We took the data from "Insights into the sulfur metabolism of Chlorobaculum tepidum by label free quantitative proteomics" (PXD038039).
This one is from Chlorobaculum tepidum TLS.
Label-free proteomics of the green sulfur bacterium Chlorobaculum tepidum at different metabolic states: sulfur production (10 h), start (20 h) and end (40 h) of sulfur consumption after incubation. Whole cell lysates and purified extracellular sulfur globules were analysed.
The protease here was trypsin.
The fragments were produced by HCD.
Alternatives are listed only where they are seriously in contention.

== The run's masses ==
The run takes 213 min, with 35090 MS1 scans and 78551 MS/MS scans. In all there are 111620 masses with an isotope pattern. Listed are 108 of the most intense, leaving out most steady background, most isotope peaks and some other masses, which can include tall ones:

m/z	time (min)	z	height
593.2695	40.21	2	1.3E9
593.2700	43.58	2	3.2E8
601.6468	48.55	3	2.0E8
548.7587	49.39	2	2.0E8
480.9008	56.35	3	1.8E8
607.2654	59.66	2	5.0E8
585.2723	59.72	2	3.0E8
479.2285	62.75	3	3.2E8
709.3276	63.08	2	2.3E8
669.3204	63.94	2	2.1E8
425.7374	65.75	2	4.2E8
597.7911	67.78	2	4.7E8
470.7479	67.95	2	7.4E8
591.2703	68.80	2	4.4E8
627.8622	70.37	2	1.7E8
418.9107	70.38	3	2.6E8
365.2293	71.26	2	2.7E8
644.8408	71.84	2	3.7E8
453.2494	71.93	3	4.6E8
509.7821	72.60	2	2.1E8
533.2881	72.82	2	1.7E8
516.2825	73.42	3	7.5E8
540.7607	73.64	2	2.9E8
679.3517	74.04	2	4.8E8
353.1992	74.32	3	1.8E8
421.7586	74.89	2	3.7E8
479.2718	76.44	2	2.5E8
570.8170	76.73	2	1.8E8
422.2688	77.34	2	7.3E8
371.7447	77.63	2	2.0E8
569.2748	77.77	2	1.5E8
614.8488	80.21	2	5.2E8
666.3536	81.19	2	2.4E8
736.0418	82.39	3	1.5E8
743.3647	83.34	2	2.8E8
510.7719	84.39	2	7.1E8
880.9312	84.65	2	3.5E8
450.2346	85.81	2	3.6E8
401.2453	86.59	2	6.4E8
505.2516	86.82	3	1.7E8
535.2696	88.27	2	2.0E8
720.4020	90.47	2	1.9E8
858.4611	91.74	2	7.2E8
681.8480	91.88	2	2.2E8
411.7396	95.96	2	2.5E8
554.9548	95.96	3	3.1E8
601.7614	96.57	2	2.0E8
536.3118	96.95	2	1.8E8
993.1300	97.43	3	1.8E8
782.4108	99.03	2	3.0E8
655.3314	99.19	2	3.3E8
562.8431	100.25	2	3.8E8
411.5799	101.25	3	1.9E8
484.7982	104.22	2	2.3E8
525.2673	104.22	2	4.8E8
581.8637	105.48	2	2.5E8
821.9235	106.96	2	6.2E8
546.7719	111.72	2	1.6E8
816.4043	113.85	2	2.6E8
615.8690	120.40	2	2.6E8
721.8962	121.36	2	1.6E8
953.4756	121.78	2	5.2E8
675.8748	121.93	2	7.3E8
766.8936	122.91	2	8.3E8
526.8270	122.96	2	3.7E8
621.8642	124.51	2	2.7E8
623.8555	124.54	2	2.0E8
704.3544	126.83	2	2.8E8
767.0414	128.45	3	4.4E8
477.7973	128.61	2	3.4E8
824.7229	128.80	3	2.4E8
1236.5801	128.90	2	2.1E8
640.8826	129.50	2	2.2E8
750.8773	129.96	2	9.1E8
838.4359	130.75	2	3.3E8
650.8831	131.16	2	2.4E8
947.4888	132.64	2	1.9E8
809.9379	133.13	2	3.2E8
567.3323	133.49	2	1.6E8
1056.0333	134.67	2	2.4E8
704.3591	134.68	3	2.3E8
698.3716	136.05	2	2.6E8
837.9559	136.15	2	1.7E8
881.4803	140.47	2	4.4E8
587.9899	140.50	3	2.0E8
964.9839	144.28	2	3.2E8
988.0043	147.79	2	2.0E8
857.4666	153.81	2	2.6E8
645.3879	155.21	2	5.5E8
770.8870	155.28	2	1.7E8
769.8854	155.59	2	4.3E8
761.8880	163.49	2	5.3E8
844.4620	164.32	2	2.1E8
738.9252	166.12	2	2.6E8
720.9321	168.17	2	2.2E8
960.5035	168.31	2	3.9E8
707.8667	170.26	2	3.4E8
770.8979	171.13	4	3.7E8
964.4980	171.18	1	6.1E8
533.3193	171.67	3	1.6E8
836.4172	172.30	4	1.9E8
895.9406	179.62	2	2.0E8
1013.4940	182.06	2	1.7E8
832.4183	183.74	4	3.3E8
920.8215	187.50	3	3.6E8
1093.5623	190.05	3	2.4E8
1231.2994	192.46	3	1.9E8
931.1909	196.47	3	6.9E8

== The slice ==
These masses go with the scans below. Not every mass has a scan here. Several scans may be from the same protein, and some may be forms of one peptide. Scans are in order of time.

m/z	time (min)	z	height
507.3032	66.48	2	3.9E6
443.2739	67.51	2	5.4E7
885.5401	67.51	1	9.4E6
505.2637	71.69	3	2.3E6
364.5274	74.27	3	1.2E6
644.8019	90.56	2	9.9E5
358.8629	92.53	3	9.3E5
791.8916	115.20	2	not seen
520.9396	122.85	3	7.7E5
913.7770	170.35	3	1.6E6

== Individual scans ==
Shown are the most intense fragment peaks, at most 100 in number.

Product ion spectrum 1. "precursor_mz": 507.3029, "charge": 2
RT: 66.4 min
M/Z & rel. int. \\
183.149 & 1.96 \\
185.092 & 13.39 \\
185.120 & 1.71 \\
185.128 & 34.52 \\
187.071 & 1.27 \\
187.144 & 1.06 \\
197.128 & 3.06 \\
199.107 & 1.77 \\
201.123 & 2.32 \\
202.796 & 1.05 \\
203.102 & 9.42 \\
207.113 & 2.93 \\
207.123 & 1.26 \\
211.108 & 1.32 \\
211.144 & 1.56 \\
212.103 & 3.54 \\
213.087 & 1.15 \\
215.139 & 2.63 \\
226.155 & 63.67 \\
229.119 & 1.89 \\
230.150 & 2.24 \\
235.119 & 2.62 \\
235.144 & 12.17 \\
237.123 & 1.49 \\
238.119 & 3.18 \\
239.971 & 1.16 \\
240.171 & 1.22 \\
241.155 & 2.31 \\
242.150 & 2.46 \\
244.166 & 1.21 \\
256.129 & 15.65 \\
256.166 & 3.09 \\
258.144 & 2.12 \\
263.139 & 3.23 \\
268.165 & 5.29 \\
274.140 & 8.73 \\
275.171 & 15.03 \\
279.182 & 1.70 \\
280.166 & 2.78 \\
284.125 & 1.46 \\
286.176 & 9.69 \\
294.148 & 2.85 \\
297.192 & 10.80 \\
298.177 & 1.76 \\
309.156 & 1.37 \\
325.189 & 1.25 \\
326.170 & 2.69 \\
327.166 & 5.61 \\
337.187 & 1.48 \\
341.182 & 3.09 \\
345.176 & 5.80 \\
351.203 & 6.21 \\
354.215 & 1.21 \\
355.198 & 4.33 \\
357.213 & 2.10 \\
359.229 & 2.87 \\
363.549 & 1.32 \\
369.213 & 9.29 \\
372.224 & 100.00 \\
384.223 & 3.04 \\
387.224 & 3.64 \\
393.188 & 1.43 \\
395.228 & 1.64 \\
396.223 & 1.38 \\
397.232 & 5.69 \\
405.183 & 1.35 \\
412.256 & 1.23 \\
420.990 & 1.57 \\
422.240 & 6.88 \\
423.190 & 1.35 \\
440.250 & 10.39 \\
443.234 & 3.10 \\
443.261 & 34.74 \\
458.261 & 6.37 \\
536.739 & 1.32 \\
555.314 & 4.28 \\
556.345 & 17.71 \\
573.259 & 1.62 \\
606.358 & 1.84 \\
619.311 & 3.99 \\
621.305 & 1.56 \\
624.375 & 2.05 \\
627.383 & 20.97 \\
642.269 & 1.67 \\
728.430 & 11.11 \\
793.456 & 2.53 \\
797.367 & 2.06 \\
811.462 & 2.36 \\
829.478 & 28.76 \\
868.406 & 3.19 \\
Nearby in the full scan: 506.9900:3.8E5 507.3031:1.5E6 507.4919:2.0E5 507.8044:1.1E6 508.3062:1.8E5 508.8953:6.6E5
Fragment assignments: y2 (275.171) | y3 (372.224) | y4 (443.261) | y5 (556.345) | y6 (627.383) | y7 (728.430) | y8 (829.478) | b2 (185.128) | b3 (286.176) | b4 (387.224) | b5 (458.261) | y2-NH3 (258.144) | y3-H2O (354.215) | y3-NH3 (355.198) | y8-H2O (811.462) | b3-H2O (268.165) | b4-H2O (369.213) | b5-H2O (440.250) | b7-H2O (624.375) | a4 (359.229) | internal-TT-H2O (185.092) | internal-IT-CO (187.144) | internal-IT-H2O (197.128) | internal-TT (203.102) | internal-IT (215.139) | internal-PK (226.155) | internal-TTA-H2O (256.129) | internal-AIA (256.166) | internal-TTA (274.140) | internal-APK (297.192) | internal-TAIA (357.213)
Rank 1: AITTAIAPKQ [99%]
From: Chlorosome envelope protein F (csmF, O68986)

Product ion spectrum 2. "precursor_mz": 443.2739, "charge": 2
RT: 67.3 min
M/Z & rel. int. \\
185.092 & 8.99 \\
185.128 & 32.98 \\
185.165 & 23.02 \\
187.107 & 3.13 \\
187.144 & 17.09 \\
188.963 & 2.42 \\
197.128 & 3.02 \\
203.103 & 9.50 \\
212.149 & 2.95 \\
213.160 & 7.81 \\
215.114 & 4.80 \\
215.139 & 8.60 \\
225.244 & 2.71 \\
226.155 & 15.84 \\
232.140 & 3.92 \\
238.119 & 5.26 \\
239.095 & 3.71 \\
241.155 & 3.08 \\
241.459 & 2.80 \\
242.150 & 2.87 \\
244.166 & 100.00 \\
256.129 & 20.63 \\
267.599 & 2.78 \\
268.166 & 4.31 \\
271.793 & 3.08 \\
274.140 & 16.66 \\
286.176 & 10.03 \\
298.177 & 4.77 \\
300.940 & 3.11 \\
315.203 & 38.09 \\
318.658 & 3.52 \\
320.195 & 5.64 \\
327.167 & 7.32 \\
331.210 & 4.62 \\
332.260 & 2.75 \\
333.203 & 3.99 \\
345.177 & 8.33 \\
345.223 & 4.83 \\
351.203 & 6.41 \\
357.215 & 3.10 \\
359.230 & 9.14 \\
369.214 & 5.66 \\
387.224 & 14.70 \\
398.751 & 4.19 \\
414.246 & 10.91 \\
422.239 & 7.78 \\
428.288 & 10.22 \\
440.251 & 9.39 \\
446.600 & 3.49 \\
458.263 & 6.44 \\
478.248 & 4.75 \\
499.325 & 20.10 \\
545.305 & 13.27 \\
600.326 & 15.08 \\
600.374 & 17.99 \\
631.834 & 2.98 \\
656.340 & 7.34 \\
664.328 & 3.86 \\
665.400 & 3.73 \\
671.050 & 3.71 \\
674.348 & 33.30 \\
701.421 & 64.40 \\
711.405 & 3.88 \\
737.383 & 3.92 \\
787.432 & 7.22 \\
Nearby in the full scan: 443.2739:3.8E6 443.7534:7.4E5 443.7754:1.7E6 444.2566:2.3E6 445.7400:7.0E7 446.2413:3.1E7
Compared with scan 1, the neutral mass is about 128.06 Da lighter. The peaks in common include scan 1's b2, b3, b4 and b5. Shifted by that mass: that scan's y3 to 244.166 (y2 here), y4 to 315.203 (y3 here), y5 to 428.288 (y4 here), y6 to 499.325 (y5 here), y7 to 600.374 (y6 here).
Fragment assignments: y2 (244.166) | y3 (315.203) | y4 (428.288) | y5 (499.325) | y6 (600.374) | y7 (701.421) | b2 (185.128) | b3 (286.176) | b4 (387.224) | b5 (458.263) | y2-H2O (226.155) | y3-NH3 (298.177) | y8-H2O++ (398.751) | b3-H2O (268.166) | b4-H2O (369.214) | b5-H2O (440.251) | a4 (359.230) | internal-TT-H2O (185.092) | internal-IT-CO (187.144) | internal-IT-H2O (197.128) | internal-TT (203.103) | internal-IT (215.139) | internal-TTA-H2O (256.129) | internal-TTA (274.140) | internal-TAIA (357.215)
Rank 1: AITTAIAPK [99%]
From: Chlorosome envelope protein F (csmF, O68986)

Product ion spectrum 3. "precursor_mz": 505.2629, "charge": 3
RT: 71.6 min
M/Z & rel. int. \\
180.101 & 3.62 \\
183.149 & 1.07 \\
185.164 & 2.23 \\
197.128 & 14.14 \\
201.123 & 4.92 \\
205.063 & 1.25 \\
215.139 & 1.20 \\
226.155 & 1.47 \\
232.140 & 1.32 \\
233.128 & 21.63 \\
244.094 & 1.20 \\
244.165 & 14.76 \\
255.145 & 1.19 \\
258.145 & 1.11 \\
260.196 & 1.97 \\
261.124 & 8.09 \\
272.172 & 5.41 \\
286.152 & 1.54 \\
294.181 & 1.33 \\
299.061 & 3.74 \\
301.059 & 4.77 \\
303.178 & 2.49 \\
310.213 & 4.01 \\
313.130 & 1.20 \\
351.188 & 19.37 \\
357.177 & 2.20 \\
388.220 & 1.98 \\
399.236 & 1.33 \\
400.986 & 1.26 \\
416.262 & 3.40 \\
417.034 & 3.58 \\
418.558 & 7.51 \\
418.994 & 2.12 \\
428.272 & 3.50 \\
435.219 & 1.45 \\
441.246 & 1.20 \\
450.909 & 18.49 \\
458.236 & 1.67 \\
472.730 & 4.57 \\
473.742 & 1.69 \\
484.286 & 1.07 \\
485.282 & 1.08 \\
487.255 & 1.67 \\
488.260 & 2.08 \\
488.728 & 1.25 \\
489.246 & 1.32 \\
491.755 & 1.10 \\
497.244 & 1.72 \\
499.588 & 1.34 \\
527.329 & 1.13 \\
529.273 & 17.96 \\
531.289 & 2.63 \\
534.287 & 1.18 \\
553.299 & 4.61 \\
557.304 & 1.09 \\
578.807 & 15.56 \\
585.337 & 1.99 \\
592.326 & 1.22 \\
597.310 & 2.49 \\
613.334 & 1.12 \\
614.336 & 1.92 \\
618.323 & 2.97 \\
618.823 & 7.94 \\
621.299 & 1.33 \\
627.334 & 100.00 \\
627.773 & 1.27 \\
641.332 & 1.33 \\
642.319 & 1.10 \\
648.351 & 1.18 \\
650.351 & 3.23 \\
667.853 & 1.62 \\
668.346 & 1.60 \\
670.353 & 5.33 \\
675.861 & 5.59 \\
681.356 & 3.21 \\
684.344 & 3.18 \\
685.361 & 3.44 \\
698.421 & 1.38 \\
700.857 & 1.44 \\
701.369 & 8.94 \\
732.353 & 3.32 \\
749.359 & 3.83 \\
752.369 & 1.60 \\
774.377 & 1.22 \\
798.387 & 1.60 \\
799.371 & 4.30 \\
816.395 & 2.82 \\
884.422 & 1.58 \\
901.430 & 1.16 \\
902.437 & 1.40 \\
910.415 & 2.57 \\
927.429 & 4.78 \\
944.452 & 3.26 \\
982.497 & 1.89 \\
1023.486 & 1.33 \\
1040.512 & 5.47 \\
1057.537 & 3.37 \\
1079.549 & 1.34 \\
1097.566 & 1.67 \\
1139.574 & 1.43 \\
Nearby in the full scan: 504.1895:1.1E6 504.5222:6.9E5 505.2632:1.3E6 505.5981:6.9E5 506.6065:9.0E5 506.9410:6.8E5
Fragment assignments: y2 (272.172) | y3 (428.272) | y5 (614.336) | y6 (701.369) | y6++ (351.188) | y7 (816.395) | y8 (944.452) | y8++ (472.730) | y9 (1057.537) | y9++ (529.273) | y10++ (578.807) | y11++ (627.334) | y11+++ (418.558) | y12++ (675.861) | y12+++ (450.909) | b2 (261.124) | y2-NH3 (255.145) | y5-NH3 (597.310) | y6-NH3 (684.344) | y7-H2O (798.387) | y7-NH3 (799.371) | y8-NH3 (927.429) | y9-NH3 (1040.512) | y10-NH3 (1139.574) | y11-H2O++ (618.323) | y11-NH3++ (618.823) | b6-NH3 (681.356) | a2 (233.128) | precursor-NH3+++ (499.588) | internal-PV (197.128) | internal-QD (244.094) | internal-ER (286.152) | internal-PPV (294.181) | internal-PVL (310.213) | internal-LQD (357.177) | internal-PVLQD (553.299) | internal-PPVLQD (650.351)
Rank 1: YPPVLQDSGERPR [99%]
From: CDP-diacylglycerol--serine O-phosphatidyltransferase (pssA, Q8KCS3)

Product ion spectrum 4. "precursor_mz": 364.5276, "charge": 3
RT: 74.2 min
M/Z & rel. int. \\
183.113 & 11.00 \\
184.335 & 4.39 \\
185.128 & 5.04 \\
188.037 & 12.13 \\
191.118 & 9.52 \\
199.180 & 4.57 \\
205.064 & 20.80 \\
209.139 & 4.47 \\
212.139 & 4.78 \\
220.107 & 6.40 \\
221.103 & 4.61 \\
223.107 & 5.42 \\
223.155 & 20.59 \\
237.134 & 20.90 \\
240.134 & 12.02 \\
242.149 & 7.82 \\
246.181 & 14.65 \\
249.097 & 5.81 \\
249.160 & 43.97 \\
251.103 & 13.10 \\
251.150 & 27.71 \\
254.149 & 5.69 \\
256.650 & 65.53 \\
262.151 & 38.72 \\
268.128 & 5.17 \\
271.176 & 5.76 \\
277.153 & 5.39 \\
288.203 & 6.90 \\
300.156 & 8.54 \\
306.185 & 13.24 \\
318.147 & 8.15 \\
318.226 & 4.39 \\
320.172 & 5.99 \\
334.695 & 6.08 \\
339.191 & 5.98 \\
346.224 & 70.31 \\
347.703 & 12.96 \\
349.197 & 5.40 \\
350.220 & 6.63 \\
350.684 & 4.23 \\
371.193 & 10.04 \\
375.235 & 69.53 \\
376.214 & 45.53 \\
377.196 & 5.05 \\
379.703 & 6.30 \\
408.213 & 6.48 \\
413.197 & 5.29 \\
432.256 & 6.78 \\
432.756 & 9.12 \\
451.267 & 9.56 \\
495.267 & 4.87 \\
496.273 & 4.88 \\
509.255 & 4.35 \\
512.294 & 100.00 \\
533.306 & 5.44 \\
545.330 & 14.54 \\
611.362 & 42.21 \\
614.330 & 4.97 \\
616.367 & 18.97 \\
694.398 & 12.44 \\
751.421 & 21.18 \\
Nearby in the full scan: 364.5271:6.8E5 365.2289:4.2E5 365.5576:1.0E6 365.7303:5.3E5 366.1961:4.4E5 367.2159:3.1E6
Fragment assignments: y2 (262.151) | y3 (375.235) | y4 (512.294) | y4++ (256.650) | y5 (611.362) | y5++ (306.185) | y6++ (379.703) | y7++ (408.213) | b2 (277.153) | y4-NH3 (495.267) | y6-CH4SO (694.398) | y6-CH4SO++ (347.703) | y6-NH3++ (371.193) | y7-CH4SO (751.421) | y7-CH4SO++ (376.214) | a2 (249.160) | internal-GM(ox) (205.064) | internal-VH-CO (209.139) | internal-HL-CO (223.155) | internal-VH (237.134) | internal-HL (251.150) | internal-LGM(ox) (318.147) | internal-VHL (350.220)
Rank 1: YLGM(ox)VHLSR [99%]
From: CBS domain-containing protein (CT1051, Q8KDJ9)

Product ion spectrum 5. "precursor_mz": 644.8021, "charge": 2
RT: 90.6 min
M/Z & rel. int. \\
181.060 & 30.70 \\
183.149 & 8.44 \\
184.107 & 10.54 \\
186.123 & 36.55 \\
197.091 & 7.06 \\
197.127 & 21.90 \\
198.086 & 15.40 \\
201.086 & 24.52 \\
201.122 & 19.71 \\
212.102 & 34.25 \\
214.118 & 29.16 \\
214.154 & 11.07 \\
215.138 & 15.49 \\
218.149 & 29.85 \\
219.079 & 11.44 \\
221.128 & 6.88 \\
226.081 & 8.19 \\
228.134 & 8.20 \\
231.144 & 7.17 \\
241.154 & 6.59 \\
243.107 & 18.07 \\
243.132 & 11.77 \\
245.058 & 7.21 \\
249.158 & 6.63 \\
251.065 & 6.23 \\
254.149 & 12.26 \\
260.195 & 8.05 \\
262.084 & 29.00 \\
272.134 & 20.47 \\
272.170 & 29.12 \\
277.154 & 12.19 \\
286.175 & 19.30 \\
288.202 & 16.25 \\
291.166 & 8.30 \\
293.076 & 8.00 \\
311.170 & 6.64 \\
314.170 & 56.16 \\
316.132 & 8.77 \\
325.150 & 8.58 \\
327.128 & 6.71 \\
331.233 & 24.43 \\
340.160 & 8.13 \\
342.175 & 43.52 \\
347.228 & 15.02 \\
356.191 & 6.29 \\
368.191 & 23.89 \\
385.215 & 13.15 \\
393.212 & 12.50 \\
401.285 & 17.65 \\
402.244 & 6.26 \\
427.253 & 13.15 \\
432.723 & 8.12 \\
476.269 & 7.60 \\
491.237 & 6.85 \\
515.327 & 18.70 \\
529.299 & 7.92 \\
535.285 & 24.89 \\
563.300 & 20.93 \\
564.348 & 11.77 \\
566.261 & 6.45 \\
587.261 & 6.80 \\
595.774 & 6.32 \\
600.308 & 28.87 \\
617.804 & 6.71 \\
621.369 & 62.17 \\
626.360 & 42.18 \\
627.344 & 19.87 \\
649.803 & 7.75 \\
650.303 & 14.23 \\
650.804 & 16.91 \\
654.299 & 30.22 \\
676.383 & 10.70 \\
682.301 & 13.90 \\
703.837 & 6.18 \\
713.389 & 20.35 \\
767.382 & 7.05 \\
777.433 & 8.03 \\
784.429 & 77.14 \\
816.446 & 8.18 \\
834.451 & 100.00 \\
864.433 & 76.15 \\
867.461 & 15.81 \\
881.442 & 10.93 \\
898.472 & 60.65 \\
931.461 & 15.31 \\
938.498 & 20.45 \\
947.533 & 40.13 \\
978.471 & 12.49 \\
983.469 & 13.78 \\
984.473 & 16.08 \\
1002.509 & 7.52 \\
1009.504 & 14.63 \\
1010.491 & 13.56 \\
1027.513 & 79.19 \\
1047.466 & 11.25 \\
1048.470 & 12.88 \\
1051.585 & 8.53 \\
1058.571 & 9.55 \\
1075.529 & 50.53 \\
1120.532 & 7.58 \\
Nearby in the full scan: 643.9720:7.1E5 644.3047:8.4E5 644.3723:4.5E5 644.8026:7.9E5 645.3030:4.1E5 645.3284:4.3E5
Fragment assignments: y2 (288.202) | y3 (401.285) | y4 (564.348) | y5 (621.369) | y6 (784.429) | y7 (898.472) | y8 (1027.513) | b2 (262.084) | y7-NH3 (881.442) | y8-H2O (1009.504) | y8-NH3 (1010.491) | b2-CH4SO (198.086) | b2-NH3 (245.058) | b3-CH4SO (327.128)
Rank 1: NM(ox)ENYGYLIR [99%]
From: CBS domain-containing protein (CT1051, Q8KDJ9)
Probable second peptide in the scan: NVPNPIYMQGR (2+), giving b2 (214.118) | b3 (311.170) | y4 (491.237) | y5 (654.299) | y6 (767.382) | y7 (864.433) | y8 (978.471) | y9 (1075.529)

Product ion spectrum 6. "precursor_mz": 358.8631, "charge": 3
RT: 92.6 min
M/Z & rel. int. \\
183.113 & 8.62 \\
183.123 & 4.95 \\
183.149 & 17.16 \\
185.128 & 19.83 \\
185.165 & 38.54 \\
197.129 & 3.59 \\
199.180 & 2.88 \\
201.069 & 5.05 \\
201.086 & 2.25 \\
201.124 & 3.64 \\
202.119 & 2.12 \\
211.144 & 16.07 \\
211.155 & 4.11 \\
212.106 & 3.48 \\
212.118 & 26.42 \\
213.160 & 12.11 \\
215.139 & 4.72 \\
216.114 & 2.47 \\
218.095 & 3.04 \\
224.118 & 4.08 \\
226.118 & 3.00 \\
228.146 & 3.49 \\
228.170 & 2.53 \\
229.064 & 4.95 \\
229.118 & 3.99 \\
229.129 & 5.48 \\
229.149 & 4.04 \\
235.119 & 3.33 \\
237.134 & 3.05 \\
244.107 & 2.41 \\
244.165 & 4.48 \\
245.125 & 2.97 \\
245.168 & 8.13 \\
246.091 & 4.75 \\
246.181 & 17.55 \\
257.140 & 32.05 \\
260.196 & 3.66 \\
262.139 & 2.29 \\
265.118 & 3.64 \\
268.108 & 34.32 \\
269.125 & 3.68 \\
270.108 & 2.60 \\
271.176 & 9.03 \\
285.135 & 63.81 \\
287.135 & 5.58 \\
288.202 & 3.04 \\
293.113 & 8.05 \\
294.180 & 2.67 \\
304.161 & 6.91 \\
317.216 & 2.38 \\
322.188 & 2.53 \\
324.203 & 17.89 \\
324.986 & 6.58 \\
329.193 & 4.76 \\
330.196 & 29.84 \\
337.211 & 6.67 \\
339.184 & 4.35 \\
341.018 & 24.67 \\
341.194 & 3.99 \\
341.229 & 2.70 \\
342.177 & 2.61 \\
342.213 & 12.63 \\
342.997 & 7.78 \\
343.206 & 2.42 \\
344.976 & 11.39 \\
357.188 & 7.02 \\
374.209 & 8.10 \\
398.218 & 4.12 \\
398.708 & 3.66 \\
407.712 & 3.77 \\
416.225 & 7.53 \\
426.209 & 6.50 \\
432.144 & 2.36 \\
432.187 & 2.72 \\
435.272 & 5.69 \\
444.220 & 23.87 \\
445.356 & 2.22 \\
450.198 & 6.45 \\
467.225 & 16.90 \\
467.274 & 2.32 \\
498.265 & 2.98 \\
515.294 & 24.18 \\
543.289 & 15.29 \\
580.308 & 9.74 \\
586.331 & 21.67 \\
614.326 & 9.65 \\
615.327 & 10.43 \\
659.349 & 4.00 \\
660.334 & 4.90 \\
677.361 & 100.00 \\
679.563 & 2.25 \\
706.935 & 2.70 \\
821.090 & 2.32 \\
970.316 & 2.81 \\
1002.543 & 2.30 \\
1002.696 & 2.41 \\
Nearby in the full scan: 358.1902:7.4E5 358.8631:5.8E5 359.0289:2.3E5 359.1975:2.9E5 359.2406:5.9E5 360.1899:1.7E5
Fragment assignments: y2 (304.161) | y3 (467.225) | y4 (580.308) | y5 (677.361) | y5++ (339.184) | y6++ (407.712) | b3 (398.218) | y2-NH3 (287.135) | y3-NH3 (450.198) | y5-H2O (659.349) | y5-NH3 (660.334) | y6-H2O++ (398.708)
Rank 1: LFHPLYER [99%]
From: Glycosyl transferase (CT2210, Q8KAF2)

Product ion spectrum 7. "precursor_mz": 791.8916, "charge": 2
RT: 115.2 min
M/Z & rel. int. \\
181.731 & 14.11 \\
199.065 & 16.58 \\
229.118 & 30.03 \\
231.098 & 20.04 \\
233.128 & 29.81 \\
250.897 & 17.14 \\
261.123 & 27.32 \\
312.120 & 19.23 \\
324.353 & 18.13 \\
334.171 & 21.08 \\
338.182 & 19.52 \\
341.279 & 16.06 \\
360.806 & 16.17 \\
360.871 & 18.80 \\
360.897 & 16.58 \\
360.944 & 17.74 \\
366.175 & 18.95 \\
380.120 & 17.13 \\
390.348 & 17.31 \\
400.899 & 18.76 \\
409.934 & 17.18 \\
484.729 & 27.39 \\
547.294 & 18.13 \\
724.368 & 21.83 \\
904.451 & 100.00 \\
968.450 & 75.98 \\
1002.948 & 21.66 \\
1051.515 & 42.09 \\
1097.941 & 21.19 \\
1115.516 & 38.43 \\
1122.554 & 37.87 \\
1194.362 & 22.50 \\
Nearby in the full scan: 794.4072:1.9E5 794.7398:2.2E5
Fragment assignments: nothing assigned
Rank 1: no confident match

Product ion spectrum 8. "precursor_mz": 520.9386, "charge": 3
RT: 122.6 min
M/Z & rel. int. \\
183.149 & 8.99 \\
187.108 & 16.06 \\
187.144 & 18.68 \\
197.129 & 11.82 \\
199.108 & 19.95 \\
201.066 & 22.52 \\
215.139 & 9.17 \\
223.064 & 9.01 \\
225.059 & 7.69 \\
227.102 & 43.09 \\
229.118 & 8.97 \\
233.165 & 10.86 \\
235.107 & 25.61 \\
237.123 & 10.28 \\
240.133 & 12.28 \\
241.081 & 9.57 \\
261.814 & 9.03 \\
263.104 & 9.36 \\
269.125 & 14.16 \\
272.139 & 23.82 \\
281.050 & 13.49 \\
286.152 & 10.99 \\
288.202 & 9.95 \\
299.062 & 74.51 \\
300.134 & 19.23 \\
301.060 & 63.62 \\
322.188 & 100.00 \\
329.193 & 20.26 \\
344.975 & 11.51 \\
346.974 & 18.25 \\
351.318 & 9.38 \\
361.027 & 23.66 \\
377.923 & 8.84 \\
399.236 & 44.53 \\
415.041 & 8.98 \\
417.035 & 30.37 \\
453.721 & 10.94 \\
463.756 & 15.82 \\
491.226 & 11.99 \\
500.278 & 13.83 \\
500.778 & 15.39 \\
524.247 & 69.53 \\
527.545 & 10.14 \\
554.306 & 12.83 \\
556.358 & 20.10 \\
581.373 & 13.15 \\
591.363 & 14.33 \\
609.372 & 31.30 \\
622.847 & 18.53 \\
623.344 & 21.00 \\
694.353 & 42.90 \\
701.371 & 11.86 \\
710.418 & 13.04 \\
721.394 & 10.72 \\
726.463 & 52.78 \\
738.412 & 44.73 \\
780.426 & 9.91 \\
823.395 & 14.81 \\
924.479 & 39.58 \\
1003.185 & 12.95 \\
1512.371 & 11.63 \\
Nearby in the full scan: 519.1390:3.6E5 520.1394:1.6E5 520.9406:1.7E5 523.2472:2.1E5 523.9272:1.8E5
Fragment assignments: y2 (322.188) | y4 (524.247) | y6 (694.353) | y7 (823.395) | b2 (286.152) | b3 (399.236) | b5 (609.372) | b6 (738.412) | b8 (924.479) | b2-NH3 (269.125) | b4-NH3++ (240.133) | b5-H2O (591.363) | b6-NH3 (721.394) | a5 (581.373) | a6 (710.418)
Rank 1: ERLPLEEGISDFR [99%]
From: Glycosyl transferase (CT2210, Q8KAF2)

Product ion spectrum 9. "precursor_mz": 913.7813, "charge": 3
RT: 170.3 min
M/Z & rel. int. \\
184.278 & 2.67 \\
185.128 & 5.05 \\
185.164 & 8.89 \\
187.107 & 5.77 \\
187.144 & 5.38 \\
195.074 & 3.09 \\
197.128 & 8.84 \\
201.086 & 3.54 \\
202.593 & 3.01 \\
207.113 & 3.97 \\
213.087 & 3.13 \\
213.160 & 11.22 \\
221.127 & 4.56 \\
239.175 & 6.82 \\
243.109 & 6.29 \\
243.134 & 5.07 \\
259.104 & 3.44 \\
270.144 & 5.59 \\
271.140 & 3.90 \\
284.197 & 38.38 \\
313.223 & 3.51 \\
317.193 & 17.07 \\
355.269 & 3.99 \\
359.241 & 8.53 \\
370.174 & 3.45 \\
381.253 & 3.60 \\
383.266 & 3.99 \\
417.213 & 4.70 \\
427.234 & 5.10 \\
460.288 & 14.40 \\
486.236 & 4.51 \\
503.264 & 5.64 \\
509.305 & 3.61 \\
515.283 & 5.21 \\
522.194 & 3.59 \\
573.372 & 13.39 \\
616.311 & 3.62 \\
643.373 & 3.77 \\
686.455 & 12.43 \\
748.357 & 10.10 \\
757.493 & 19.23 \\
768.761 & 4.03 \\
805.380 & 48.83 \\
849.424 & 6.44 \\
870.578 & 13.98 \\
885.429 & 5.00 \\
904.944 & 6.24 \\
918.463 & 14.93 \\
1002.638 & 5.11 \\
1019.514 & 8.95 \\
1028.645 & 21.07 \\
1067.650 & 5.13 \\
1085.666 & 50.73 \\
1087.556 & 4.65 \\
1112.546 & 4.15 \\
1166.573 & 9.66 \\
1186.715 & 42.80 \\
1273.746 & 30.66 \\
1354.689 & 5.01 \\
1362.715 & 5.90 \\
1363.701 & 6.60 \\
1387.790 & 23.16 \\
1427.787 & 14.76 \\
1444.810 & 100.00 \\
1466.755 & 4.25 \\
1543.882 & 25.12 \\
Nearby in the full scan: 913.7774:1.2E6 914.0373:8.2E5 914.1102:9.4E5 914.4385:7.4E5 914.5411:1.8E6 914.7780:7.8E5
Fragment assignments: y3 (317.193) | y5 (503.264) | y8 (748.357) | y9 (805.380) | y10 (918.463) | y11 (1019.514) | y12 (1166.573) | y14 (1362.715) | b2 (187.107) | y5-NH3 (486.236) | b3-H2O (270.144) | b4-H2O (417.213)
Rank 1: SVTFSYLAETDYPVFTLGGSTADAAR [90%]
From: CBS domain-containing protein (CT1051, Q8KDJ9)

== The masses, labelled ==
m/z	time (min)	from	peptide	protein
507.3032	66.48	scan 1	AITTAIAPKQ	csmF
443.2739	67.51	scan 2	AITTAIAPK	csmF
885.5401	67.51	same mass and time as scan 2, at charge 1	AITTAIAPK	csmF
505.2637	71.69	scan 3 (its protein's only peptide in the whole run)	YPPVLQDSGERPR	pssA (rests on one peptide)
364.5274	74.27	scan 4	YLGM(ox)VHLSR	CBS domain-containing protein (Q8KDJ9)
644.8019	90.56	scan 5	NM(ox)ENYGYLIR	CBS domain-containing protein (Q8KDJ9)
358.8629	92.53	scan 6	LFHPLYER	Glycosyl transferase (Q8KAF2)
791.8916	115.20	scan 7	unlabelled	-
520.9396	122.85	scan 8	ERLPLEEGISDFR	Glycosyl transferase (Q8KAF2)
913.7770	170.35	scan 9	SVTFSYLAETDYPVFTLGGSTADAAR	CBS domain-containing protein (Q8KDJ9)

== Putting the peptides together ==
- Scans 1 and 2: 2 peptides of Chlorosome envelope protein F (csmF, O68986). These scans cover residues 68-77 of its 77 residues.
- Scans 4, 5 and 9: 3 peptides of CBS domain-containing protein (CT1051, Q8KDJ9). These scans cover residues 2-27, 45-53 and 189-198 of its 224 residues.
- Scans 6 and 8: 2 peptides of Glycosyl transferase (CT2210, Q8KAF2). These scans cover residues 132-139 and 305-317 of its 341 residues.